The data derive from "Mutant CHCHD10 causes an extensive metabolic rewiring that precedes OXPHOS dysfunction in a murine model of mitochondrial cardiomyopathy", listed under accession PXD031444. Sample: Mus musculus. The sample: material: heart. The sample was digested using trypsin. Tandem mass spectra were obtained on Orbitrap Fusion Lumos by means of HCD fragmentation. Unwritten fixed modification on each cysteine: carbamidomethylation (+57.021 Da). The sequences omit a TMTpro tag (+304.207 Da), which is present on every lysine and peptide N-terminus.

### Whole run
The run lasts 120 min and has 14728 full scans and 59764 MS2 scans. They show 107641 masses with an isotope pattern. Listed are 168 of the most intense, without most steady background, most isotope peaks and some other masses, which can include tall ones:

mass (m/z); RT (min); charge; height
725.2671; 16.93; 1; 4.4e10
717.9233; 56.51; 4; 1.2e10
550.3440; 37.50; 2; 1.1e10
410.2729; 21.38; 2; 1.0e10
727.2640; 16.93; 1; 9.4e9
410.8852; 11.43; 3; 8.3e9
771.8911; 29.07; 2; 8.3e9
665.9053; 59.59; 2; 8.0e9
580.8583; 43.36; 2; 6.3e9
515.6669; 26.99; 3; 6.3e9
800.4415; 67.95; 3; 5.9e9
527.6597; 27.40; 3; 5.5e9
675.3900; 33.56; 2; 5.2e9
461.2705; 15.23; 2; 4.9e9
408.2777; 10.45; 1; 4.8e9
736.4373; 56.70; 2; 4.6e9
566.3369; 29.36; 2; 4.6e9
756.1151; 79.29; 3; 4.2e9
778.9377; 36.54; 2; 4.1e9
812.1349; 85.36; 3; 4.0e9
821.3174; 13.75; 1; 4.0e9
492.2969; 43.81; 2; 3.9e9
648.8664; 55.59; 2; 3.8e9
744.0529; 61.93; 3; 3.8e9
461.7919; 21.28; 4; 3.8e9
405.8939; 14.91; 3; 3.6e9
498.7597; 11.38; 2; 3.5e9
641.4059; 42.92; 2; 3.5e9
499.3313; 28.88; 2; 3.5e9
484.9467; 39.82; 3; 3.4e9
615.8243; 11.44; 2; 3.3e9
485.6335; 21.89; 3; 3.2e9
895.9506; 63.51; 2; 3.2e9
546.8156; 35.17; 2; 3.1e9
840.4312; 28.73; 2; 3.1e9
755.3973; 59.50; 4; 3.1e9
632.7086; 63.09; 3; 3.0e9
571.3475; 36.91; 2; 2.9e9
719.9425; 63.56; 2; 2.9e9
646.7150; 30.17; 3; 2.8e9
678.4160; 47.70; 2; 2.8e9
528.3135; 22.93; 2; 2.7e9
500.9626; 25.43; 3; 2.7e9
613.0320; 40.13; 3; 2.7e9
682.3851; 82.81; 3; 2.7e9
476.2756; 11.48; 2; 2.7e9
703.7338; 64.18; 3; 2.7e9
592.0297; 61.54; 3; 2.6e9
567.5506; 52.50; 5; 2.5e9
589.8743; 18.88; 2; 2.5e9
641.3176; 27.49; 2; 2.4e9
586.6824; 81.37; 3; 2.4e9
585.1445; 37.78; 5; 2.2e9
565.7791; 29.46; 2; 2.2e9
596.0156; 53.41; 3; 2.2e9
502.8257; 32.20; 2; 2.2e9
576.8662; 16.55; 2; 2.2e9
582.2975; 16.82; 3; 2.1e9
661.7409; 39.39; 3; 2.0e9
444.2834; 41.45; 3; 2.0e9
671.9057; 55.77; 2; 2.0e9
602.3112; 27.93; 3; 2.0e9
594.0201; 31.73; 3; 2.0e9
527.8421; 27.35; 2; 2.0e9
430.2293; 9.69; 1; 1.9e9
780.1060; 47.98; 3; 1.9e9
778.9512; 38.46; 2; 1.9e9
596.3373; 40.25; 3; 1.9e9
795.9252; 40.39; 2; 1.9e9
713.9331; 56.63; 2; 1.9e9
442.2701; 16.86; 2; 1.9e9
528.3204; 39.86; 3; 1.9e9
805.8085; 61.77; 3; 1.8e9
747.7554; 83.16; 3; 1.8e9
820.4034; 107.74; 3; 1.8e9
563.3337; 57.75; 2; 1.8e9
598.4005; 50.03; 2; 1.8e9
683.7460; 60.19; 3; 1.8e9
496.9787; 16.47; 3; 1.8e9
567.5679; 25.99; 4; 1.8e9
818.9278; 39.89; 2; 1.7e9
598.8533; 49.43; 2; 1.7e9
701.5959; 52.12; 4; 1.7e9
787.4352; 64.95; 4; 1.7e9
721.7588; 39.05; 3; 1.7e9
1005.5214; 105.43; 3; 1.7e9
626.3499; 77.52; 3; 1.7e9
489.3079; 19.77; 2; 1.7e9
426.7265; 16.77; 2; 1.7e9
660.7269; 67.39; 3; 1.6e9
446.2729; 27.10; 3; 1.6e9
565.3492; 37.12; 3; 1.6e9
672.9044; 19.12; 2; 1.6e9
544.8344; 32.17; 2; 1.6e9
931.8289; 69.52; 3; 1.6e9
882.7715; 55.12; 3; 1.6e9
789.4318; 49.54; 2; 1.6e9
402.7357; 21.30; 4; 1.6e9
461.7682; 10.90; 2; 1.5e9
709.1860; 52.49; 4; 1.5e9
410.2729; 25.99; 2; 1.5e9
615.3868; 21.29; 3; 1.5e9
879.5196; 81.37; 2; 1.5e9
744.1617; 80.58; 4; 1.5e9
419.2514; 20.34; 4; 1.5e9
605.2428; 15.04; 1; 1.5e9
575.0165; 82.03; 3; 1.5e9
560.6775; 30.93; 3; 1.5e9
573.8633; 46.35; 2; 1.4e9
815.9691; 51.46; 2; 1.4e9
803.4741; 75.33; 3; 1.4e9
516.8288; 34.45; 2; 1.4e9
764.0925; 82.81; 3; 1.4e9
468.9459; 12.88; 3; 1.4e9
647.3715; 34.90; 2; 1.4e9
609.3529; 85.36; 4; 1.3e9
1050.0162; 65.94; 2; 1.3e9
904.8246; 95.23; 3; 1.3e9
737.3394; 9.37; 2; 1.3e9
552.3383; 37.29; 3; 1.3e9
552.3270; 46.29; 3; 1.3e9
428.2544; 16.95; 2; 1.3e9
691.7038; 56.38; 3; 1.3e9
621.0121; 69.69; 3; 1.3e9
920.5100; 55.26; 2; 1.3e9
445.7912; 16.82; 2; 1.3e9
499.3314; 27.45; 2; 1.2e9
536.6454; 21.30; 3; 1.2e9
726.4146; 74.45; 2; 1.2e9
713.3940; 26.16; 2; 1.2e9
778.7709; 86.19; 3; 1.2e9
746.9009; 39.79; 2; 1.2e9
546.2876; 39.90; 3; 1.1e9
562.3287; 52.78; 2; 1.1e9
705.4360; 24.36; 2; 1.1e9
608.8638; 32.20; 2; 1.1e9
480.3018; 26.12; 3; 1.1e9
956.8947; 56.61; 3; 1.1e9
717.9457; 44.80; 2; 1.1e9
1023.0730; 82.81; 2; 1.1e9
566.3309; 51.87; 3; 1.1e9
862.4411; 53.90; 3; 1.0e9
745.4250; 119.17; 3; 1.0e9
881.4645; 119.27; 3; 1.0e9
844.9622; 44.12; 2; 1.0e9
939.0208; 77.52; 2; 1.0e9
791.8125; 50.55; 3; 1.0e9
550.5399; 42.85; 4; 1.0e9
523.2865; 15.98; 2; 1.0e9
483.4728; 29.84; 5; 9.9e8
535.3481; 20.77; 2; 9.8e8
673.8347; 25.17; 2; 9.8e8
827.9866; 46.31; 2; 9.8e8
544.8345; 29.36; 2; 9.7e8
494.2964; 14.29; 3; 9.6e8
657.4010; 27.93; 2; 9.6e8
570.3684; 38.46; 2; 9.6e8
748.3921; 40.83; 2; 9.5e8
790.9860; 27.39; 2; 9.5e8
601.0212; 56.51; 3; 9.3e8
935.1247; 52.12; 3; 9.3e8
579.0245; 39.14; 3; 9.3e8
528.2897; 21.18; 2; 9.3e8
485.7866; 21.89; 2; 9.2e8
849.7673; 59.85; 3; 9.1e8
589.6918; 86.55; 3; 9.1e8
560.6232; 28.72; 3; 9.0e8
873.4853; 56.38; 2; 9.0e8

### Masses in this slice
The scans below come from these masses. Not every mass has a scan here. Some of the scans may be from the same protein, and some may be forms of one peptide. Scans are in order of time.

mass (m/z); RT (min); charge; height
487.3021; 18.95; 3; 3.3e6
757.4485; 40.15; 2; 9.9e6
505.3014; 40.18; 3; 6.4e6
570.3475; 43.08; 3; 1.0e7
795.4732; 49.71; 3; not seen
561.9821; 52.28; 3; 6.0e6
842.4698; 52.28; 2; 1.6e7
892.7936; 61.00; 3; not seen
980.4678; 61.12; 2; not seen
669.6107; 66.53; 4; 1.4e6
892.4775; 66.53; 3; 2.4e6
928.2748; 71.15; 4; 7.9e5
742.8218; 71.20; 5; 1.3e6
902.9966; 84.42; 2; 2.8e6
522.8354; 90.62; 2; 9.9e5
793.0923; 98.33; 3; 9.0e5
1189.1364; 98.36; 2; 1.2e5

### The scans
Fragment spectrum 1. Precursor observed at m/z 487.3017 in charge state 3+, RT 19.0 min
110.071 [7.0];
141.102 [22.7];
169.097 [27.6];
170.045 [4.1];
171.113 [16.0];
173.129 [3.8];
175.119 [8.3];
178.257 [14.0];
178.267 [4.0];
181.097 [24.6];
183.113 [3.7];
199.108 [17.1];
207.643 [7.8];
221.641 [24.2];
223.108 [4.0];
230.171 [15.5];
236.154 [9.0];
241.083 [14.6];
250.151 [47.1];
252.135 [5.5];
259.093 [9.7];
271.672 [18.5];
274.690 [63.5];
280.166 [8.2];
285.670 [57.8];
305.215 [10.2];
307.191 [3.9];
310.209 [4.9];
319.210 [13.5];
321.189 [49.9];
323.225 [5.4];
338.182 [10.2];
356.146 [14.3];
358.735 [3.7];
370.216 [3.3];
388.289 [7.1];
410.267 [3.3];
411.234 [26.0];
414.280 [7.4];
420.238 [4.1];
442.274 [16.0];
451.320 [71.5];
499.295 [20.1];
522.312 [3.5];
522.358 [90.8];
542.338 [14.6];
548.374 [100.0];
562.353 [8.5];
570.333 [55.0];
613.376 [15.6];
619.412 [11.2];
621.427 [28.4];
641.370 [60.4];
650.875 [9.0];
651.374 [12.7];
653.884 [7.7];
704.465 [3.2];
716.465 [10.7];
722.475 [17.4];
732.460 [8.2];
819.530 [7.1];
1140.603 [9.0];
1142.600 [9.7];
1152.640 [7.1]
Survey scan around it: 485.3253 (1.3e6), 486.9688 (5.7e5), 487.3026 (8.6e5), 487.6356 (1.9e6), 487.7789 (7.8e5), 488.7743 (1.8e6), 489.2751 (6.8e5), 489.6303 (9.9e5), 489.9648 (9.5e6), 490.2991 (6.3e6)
First choice: HGAAPTVAK, high
Interpreted peaks: 451.320 -> y1 | 522.358 -> y2 | 621.427 -> y3 | 722.475 -> y4 | 819.530 -> y5 | 410.267 -> y5²⁺ | 442.274 -> b1 | 221.641 -> b1²⁺ | 499.295 -> b2 | 250.151 -> b2²⁺ | 570.333 -> b3 | 285.670 -> b3²⁺ | 641.370 -> b4 | 321.189 -> b4²⁺ | 420.238 -> b6²⁺ | 704.465 -> y4-H2O | 411.234 -> b6-H2O²⁺ | 414.280 -> a1 | 542.338 -> a3 | 613.376 -> a4 | 141.102 -> AP-CO internal | 169.097 -> AP internal | 171.113 -> VA internal | 181.097 -> PT-H2O internal | 199.108 -> PT internal | 110.071 -> imm H | 305.215 -> whole tag

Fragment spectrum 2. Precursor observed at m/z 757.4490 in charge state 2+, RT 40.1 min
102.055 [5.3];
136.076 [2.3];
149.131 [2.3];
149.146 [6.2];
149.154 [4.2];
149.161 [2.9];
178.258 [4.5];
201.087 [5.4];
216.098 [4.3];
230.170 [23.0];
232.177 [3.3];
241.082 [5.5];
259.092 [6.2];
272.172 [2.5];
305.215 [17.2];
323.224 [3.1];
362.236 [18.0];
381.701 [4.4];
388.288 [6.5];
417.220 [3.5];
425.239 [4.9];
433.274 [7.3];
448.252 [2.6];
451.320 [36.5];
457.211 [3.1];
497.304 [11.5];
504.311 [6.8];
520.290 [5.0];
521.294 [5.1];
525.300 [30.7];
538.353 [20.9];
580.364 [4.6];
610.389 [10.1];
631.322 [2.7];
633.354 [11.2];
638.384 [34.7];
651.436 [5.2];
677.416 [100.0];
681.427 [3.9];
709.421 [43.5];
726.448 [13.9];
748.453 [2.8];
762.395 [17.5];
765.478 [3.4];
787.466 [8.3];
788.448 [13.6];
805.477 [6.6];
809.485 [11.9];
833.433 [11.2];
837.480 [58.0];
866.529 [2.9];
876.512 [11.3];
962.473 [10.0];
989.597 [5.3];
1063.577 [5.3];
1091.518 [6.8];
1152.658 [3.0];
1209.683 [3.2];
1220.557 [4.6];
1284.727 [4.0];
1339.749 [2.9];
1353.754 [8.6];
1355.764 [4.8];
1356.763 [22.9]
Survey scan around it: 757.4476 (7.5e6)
First choice: GYLAQPEK, high
Interpreted peaks: 451.320 -> y1 | 580.364 -> y2 | 677.416 -> y3 | 805.477 -> y4 | 876.512 -> y5 | 989.597 -> y6 | 1152.658 -> y7 | 362.236 -> b1 | 525.300 -> b2 | 638.384 -> b3 | 709.421 -> b4 | 837.480 -> b5 | 1063.577 -> b7 | 787.466 -> y4-H2O | 788.448 -> y4-NH3 | 497.304 -> a2 | 610.389 -> a3 | 681.427 -> a4 | 809.485 -> a5 | 102.055 -> imm E | 136.076 -> imm Y | 305.215 -> whole tag

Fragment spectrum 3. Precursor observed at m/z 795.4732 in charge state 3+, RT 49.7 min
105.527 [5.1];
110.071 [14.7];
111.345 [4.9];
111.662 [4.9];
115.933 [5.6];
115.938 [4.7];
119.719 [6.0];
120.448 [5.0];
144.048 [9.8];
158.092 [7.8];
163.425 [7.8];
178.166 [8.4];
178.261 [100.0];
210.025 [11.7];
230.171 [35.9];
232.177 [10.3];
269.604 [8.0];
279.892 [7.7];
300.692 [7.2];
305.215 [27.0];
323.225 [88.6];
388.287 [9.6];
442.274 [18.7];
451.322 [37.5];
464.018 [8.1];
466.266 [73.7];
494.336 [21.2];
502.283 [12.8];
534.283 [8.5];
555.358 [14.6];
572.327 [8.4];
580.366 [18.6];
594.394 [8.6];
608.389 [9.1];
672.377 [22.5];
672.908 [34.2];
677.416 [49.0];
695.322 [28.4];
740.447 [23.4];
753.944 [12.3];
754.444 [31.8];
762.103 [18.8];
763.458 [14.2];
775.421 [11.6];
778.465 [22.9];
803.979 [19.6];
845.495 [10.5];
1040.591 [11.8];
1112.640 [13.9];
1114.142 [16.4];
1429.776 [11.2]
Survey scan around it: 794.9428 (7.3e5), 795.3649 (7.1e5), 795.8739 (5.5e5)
First choice: HLKVEEYVTPEK, high
Interpreted peaks: 451.322 -> y1 | 580.366 -> y2 | 677.416 -> y3 | 778.465 -> y4 | 1040.591 -> y6 | 442.274 -> b1 | 555.358 -> b2 | 494.336 -> b3²⁺ | 608.389 -> b5²⁺ | 672.908 -> b6²⁺ | 754.444 -> b7²⁺ | 803.979 -> b8²⁺ | 845.495 -> b9-H2O²⁺ | 110.071 -> imm H | 305.215 -> whole tag

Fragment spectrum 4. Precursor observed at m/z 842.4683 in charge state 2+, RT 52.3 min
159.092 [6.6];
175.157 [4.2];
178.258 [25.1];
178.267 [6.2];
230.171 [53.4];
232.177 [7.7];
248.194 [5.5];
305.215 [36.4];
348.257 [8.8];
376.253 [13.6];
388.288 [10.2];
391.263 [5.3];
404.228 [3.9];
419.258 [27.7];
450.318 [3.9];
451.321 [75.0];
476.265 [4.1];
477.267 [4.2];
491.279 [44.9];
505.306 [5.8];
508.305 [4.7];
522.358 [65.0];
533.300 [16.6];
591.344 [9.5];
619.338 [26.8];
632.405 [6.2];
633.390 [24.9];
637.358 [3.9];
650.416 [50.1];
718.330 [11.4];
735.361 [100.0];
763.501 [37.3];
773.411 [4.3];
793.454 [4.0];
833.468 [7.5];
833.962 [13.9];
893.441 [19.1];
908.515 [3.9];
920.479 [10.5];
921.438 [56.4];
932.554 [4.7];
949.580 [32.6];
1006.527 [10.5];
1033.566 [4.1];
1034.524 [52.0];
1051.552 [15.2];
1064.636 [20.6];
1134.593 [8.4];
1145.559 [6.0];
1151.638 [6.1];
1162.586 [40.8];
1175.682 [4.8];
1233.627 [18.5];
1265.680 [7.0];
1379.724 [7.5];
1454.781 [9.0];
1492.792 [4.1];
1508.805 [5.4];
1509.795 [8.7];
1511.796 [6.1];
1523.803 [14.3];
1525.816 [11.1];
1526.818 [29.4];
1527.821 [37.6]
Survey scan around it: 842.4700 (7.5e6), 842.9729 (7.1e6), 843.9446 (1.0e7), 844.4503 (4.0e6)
First choice: NNSDWLQAK, high
Interpreted peaks: 451.321 -> y1 | 522.358 -> y2 | 650.416 -> y3 | 763.501 -> y4 | 949.580 -> y5 | 1151.638 -> y7 | 1265.680 -> y8 | 419.258 -> b1 | 533.300 -> b2 | 735.361 -> b4 | 921.438 -> b5 | 1034.524 -> b6 | 1162.586 -> b7 | 1233.627 -> b8 | 632.405 -> y3-H2O | 633.390 -> y3-NH3 | 932.554 -> y5-NH3 | 718.330 -> b4-NH3 | 1145.559 -> b7-NH3 | 391.263 -> a1 | 505.306 -> a2 | 893.441 -> a5 | 1006.527 -> a6 | 1134.593 -> a7 | 833.468 -> parent-H2O²⁺ | 833.962 -> parent-NH3²⁺ | 159.092 -> imm W | 305.215 -> whole tag

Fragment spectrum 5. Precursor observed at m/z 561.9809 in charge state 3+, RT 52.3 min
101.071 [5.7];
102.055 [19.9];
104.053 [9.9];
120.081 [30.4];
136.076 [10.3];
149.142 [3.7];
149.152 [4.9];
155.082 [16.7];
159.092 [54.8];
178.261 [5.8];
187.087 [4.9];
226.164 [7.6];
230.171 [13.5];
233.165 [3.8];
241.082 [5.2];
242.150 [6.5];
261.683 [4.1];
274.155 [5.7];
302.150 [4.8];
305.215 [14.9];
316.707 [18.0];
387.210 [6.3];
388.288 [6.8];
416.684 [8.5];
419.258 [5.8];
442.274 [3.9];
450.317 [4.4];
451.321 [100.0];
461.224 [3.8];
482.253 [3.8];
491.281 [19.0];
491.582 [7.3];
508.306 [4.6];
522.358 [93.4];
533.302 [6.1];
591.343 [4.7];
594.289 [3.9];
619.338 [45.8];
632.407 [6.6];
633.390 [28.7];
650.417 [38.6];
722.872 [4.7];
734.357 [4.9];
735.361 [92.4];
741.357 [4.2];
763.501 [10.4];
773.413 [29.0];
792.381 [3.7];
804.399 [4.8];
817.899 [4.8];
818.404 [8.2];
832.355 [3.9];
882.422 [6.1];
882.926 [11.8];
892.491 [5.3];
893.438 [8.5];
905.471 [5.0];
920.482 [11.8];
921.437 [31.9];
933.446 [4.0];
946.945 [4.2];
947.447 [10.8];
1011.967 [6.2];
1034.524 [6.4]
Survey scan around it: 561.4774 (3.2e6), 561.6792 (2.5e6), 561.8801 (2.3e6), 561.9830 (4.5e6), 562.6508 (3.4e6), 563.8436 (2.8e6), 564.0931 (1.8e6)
Same neutral mass as scan 4, in a different charge state and at about the same time. Shared peaks include that scan's b2, b4, b5, b6, y1, y2, y3 and y4.
First choice: NNSDWLQAK, high
Interpreted peaks: 451.321 -> y1 | 226.164 -> y1²⁺ | 522.358 -> y2 | 261.683 -> y2²⁺ | 650.417 -> y3 | 763.501 -> y4 | 419.258 -> b1 | 533.302 -> b2 | 735.361 -> b4 | 921.437 -> b5 | 1034.524 -> b6 | 632.407 -> y3-H2O | 633.390 -> y3-NH3 | 242.150 -> LQ internal | 101.071 -> imm Q | 159.092 -> imm W | 305.215 -> whole tag

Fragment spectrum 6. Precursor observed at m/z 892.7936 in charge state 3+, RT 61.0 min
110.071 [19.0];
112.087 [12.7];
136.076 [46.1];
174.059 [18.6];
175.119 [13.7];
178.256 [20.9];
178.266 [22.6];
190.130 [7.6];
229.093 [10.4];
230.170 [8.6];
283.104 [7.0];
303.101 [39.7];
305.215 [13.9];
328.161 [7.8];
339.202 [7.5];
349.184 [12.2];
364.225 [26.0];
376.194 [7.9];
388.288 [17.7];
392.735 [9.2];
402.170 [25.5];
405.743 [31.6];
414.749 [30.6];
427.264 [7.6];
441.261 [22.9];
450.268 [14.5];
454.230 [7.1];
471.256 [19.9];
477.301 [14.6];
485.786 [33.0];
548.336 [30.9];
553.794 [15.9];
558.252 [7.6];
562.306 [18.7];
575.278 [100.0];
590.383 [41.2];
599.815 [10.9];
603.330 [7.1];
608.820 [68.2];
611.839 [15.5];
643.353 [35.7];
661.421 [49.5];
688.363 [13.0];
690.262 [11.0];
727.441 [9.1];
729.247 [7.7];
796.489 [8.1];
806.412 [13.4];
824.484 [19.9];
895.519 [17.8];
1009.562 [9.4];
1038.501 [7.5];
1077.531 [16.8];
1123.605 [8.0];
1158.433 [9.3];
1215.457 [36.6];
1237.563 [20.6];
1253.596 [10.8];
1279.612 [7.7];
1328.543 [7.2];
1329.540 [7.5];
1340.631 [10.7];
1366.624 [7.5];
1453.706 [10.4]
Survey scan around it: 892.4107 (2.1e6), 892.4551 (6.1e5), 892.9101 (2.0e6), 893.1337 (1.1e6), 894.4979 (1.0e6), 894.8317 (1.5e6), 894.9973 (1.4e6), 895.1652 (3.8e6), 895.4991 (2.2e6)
First choice: unassigned

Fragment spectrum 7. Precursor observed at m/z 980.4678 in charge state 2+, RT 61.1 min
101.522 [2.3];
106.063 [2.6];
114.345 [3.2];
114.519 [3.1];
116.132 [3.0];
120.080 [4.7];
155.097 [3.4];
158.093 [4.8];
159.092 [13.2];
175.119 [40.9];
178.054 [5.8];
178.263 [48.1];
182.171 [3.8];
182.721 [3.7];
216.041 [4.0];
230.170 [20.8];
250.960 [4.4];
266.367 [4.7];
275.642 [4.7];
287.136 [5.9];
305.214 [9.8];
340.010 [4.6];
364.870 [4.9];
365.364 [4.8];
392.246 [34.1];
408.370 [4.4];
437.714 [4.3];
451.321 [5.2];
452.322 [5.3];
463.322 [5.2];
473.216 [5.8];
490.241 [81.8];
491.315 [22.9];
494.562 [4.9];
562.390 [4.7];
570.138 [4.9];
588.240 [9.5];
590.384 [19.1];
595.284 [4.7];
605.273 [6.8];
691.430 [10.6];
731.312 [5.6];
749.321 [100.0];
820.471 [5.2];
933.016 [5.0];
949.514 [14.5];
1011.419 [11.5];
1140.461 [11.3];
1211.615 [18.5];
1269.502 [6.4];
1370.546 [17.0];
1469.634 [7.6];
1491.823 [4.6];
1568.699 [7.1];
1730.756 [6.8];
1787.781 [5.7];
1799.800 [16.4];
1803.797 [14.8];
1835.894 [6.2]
First choice: SVVTEEFN(+0.98)GSDWER, high
Interpreted peaks: 175.119 -> y1 | 490.241 -> y3 | 605.273 -> y4 | 749.321 -> y6 | 1011.419 -> y8 | 1140.461 -> y9 | 1269.502 -> y10 | 1370.546 -> y11 | 1568.699 -> y13 | 392.246 -> b1 | 491.315 -> b2 | 590.384 -> b3 | 691.430 -> b4 | 820.471 -> b5 | 949.514 -> b6 | 1211.615 -> b8 | 158.093 -> y1-NH3 | 287.136 -> y2-NH3 | 473.216 -> y3-NH3 | 588.240 -> y4-NH3 | 731.312 -> y6-H2O | 463.322 -> a2 | 562.390 -> a3 | 120.080 -> imm F | 159.092 -> imm W | 305.214 -> whole tag

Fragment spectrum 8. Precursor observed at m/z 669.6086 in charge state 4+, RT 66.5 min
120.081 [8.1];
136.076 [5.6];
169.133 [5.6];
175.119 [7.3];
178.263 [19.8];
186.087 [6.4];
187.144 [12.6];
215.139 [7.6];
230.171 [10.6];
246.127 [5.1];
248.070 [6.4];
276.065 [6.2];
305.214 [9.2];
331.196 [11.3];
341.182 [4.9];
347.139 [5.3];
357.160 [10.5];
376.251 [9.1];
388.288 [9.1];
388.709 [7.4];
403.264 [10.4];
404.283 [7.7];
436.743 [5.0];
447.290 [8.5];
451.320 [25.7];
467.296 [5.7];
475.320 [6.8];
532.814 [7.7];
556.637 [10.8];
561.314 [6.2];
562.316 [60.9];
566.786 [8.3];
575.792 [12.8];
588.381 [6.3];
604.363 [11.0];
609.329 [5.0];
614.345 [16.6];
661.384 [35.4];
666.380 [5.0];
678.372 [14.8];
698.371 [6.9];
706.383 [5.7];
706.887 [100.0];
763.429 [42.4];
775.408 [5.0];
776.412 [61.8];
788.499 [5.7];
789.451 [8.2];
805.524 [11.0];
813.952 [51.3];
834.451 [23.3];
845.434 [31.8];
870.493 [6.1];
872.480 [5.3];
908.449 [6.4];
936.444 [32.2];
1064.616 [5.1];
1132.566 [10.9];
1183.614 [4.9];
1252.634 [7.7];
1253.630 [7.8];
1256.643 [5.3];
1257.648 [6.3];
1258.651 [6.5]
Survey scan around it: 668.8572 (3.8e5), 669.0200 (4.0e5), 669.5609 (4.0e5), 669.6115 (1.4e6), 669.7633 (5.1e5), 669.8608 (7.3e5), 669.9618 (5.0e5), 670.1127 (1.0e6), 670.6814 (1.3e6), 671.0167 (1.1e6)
First choice: AADVDCLTLGQYMQPTKR, high
Interpreted peaks: 175.119 -> y1 | 805.524 -> y4 | 403.264 -> y4²⁺ | 467.296 -> y5²⁺ | 1064.616 -> y6 | 532.814 -> y6²⁺ | 614.345 -> y7²⁺ | 678.372 -> y8²⁺ | 706.887 -> y9²⁺ | 763.429 -> y10²⁺ | 813.952 -> y11²⁺ | 870.493 -> y12²⁺ | 376.251 -> b1 | 447.290 -> b2 | 562.316 -> b3 | 661.384 -> b4 | 776.412 -> b5 | 936.444 -> b6 | 788.499 -> y4-NH3 | 698.371 -> y9-NH3²⁺ | 1132.566 -> b8-H2O | 908.449 -> a6 | 186.087 -> GQ internal | 187.144 -> LT-CO internal | 215.139 -> LT internal | 248.070 -> DC-CO internal | 276.065 -> DC internal | 357.160 -> MQP internal | 136.076 -> imm Y | 305.214 -> whole tag

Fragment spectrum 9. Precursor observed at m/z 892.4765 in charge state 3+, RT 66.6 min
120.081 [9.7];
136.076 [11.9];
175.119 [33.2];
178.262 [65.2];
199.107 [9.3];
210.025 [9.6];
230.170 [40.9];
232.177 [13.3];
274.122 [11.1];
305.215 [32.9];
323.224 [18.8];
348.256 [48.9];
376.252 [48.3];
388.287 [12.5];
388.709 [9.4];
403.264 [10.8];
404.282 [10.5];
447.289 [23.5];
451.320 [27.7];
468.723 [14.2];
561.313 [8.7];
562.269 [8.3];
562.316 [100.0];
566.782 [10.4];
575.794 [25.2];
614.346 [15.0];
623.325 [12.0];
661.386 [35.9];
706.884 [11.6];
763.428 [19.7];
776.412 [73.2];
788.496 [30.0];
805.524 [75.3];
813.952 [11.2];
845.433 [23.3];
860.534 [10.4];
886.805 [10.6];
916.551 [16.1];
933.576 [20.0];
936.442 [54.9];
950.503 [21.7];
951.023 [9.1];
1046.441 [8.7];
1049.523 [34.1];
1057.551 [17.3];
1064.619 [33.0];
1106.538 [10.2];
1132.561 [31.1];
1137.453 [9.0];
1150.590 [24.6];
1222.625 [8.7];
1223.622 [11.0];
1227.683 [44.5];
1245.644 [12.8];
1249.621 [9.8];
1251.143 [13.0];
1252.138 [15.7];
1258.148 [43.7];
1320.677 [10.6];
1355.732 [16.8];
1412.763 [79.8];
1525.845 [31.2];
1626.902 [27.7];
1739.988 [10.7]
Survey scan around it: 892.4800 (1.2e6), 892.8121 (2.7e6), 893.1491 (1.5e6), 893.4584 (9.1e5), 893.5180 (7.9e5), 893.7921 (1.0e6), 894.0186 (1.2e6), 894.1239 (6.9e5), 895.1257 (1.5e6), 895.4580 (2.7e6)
Same neutral mass as scan 8, in a different charge state and at about the same time. Recurring here: scan 8's y1, y4, y4²⁺, y6, y7²⁺, y9²⁺, y10²⁺ and y11²⁺.
First choice: AADVDCLTLGQYMQPTKR, high
Interpreted peaks: 175.119 -> y1 | 805.524 -> y4 | 403.264 -> y4²⁺ | 933.576 -> y5 | 1064.619 -> y6 | 1227.683 -> y7 | 614.346 -> y7²⁺ | 1355.732 -> y8 | 1412.763 -> y9 | 706.884 -> y9²⁺ | 1525.845 -> y10 | 763.428 -> y10²⁺ | 1626.902 -> y11 | 813.952 -> y11²⁺ | 1739.988 -> y12 | 950.503 -> y13²⁺ | 1057.551 -> y15²⁺ | 376.252 -> b1 | 447.289 -> b2 | 562.316 -> b3 | 661.386 -> b4 | 776.412 -> b5 | 936.442 -> b6 | 1049.523 -> b7 | 1320.677 -> b10 | 1251.143 -> b17²⁺ | 788.496 -> y4-NH3 | 916.551 -> y5-NH3 | 1132.561 -> b8-H2O | 1245.644 -> b9-H2O | 348.256 -> a1 | 886.805 -> parent-NH3³⁺ | 199.107 -> PT internal | 274.122 -> CL internal | 136.076 -> imm Y | 305.215 -> whole tag

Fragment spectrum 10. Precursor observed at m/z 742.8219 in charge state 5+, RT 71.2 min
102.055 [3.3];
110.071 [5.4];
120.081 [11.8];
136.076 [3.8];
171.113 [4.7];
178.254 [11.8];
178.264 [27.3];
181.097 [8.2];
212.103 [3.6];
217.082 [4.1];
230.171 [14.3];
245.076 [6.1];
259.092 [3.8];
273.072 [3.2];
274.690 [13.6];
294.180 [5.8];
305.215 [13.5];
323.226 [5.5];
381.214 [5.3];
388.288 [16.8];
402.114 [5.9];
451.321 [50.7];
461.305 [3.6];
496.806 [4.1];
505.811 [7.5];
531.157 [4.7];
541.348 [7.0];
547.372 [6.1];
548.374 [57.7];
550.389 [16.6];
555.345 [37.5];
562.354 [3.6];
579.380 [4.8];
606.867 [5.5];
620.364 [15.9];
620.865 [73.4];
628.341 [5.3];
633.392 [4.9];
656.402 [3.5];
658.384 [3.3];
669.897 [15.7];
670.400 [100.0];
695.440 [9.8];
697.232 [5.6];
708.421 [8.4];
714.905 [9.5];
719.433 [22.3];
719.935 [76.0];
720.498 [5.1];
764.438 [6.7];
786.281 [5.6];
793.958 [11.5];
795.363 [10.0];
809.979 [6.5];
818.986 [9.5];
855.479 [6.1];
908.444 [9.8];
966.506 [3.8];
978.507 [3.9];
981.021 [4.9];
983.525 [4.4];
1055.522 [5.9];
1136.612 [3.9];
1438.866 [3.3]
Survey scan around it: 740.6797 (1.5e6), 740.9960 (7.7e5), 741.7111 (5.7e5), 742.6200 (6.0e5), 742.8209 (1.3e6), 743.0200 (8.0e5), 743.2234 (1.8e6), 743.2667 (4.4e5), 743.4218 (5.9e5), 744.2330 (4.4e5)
First choice: KGESVMVVPTLSEEEAKQCFPK, high
Interpreted peaks: 451.321 -> y1 | 548.374 -> y2 | 274.690 -> y2²⁺ | 695.440 -> y3 | 855.479 -> y4 | 983.525 -> y5 | 708.421 -> y6²⁺ | 981.021 -> y11²⁺ | 1136.612 -> y14²⁺ | 505.811 -> b4²⁺ | 555.345 -> b5²⁺ | 620.865 -> b6²⁺ | 670.400 -> b7²⁺ | 1438.866 -> b8 | 719.935 -> b8²⁺ | 818.986 -> b10²⁺ | 966.506 -> y5-NH3 | 496.806 -> b4-H2O²⁺ | 809.979 -> b10-H2O²⁺ | 217.082 -> ES internal | 259.092 -> EE internal | 633.392 -> EAK internal | 102.055 -> imm E | 120.081 -> imm F | 305.215 -> whole tag

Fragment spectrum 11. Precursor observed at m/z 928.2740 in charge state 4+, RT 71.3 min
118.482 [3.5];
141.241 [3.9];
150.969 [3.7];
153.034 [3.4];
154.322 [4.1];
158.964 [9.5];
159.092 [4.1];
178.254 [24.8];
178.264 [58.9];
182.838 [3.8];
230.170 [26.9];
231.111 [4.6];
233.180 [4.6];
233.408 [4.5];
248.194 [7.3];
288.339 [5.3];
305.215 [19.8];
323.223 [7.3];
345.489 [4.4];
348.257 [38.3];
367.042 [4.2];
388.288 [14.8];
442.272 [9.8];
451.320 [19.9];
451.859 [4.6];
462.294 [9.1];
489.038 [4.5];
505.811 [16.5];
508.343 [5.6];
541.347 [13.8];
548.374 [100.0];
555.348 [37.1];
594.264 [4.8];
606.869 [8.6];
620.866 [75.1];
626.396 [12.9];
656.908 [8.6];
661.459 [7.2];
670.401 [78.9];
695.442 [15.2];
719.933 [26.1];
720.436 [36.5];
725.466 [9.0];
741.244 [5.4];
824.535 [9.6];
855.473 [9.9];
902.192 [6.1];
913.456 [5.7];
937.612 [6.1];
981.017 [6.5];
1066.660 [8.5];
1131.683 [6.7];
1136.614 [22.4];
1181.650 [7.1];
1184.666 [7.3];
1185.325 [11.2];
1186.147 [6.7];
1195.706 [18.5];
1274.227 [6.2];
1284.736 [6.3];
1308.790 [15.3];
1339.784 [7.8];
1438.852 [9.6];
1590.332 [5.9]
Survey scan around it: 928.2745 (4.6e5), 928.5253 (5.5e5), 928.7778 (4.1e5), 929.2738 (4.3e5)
The same neutral mass as scan 10, at another charge and at about the same time. Shared peaks include that scan's b8, b8²⁺, y1, y2, y3, y4, y11²⁺ and y14²⁺.
First choice: KGESVMVVPTLSEEEAKQCFPK, high
Interpreted peaks: 451.320 -> y1 | 548.374 -> y2 | 695.442 -> y3 | 855.473 -> y4 | 981.017 -> y11²⁺ | 1136.614 -> y14²⁺ | 1186.147 -> y15²⁺ | 462.294 -> b3²⁺ | 505.811 -> b4²⁺ | 555.348 -> b5²⁺ | 620.866 -> b6²⁺ | 1339.784 -> b7 | 670.401 -> b7²⁺ | 1438.852 -> b8 | 719.933 -> b8²⁺ | 305.215 -> whole tag | 720.436 -> b8²⁺ isotope

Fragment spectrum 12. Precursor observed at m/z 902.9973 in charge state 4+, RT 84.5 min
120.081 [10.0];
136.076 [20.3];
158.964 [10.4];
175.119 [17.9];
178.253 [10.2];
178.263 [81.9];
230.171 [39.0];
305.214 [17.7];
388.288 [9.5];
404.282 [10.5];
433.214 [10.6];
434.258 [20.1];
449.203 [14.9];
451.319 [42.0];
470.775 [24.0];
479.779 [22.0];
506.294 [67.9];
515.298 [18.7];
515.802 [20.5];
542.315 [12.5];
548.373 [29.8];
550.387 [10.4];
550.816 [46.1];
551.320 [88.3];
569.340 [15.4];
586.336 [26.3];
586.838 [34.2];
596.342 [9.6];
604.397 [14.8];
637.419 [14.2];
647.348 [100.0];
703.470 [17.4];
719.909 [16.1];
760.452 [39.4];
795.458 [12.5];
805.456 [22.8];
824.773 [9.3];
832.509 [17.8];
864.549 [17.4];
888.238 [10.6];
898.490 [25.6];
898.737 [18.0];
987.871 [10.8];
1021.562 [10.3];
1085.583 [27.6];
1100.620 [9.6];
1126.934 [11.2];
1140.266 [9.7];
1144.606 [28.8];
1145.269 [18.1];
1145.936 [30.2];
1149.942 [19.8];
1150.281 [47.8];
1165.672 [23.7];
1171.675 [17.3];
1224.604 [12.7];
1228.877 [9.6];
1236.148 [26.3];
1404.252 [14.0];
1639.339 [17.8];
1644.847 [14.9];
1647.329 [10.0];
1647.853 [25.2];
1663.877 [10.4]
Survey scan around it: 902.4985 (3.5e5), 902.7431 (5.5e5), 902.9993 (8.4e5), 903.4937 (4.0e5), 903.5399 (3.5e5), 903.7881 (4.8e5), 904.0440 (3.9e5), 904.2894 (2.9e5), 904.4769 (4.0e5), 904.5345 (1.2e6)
First choice: no confident match

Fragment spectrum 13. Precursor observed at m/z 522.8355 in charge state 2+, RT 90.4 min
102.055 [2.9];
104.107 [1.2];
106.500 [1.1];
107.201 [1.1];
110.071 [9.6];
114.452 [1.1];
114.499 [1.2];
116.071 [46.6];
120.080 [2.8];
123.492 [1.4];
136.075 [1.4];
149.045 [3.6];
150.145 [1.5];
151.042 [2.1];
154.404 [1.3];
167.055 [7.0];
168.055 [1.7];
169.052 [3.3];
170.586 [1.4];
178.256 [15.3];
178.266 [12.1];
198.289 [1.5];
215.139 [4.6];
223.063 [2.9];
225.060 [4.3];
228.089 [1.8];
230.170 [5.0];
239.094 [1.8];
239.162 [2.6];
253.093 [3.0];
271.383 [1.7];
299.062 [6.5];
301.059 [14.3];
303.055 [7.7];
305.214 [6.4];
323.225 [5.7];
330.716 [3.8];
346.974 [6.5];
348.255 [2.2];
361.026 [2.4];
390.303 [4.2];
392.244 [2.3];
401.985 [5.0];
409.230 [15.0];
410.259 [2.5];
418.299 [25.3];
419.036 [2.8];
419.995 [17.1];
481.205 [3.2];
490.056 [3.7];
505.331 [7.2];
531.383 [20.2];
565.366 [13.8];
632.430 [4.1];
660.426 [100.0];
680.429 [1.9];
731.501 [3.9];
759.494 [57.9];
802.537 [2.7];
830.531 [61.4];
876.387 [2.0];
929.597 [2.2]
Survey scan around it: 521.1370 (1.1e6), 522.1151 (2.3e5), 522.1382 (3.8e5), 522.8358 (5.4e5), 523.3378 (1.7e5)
First choice: LLEVAVP, high
Interpreted peaks: 116.071 -> y1 | 215.139 -> y2 | 418.299 -> b1 | 531.383 -> b2 | 660.426 -> b3 | 759.494 -> b4 | 830.531 -> b5 | 929.597 -> b6 | 390.303 -> a1 | 632.430 -> a3 | 731.501 -> a4 | 802.537 -> a5 | 102.055 -> imm E | 305.214 -> whole tag

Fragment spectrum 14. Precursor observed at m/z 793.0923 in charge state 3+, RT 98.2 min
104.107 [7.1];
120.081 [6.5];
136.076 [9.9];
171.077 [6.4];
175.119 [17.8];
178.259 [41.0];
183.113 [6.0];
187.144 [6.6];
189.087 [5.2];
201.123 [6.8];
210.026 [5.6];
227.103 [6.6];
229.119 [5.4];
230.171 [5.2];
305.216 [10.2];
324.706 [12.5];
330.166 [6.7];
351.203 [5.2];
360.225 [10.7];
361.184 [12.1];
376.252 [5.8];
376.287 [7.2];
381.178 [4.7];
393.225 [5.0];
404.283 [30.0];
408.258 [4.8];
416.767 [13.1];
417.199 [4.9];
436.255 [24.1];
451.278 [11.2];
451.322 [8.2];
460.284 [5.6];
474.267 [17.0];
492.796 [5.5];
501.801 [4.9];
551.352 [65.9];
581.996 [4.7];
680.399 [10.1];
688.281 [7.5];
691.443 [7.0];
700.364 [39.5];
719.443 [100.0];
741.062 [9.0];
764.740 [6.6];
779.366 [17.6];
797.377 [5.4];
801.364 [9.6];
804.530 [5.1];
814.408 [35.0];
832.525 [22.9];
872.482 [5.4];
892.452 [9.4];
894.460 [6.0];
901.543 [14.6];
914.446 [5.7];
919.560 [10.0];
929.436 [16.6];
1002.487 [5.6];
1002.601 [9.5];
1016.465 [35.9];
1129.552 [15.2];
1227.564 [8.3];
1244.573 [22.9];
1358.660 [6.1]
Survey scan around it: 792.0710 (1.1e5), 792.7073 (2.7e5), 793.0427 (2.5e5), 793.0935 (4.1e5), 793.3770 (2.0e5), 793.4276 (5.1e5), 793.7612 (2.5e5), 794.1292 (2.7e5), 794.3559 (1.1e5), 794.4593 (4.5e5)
First choice: VFPALSTLDLSDNPELGER, high
Interpreted peaks: 175.119 -> y1 | 361.184 -> y3 | 474.267 -> y4 | 700.364 -> y6 | 814.408 -> y7 | 929.436 -> y8 | 1016.465 -> y9 | 1129.552 -> y10 | 1244.573 -> y11 | 404.283 -> b1 | 551.352 -> b2 | 719.443 -> b4 | 832.525 -> b5 | 919.560 -> b6 | 797.377 -> y7-NH3 | 901.543 -> b6-H2O | 1002.601 -> b7-H2O | 376.287 -> a1 | 691.443 -> a4 | 804.530 -> a5 | 171.077 -> ST-H2O internal | 183.113 -> LS-H2O internal | 189.087 -> ST internal | 201.123 -> LS internal | 227.103 -> PE internal | 229.119 -> LD internal | 330.166 -> TLD internal | 417.199 -> STLD internal | 120.081 -> imm F | 305.216 -> whole tag

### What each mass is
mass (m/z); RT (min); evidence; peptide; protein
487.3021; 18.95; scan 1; HGAAPTVAK; Aldh16a1
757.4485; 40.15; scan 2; GYLAQPEK; Nudt12
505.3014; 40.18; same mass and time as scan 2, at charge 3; GYLAQPEK; Nudt12
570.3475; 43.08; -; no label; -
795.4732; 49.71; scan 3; HLKVEEYVTPEK; Lias
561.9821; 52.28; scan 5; NNSDWLQAK; Nudt12
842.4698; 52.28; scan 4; NNSDWLQAK; Nudt12
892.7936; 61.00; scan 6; no label; -
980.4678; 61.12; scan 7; SVVTEEFN(+0.98)GSDWER; Cenpv
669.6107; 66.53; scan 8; AADVDCLTLGQYMQPTKR; Lias
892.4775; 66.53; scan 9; AADVDCLTLGQYMQPTKR; Lias
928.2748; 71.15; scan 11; KGESVMVVPTLSEEEAKQCFPK; Prdx6
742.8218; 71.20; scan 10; KGESVMVVPTLSEEEAKQCFPK; Prdx6
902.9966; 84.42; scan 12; no label; -
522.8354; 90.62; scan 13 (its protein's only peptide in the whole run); LLEVAVP; Myo1b (or a close relative) (rests on one peptide)
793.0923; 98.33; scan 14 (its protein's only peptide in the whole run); VFPALSTLDLSDNPELGER; Cd14 (rests on one peptide)
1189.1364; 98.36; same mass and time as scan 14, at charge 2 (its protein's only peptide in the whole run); VFPALSTLDLSDNPELGER; Cd14 (rests on one peptide)

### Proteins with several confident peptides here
- Scans 2, 4 and 5: 2 peptides of NAD-capped RNA hydrolase NUDT12 (Nudt12, Q9DCN1). These scans cover residues 134-142 and 186-193 of its 462 residues.
- Scans 3, 8 and 9: 2 peptides of Lipoyl synthase, mitochondrial (Lias, Q99M04). These scans cover residues 297-326 of its 373 residues.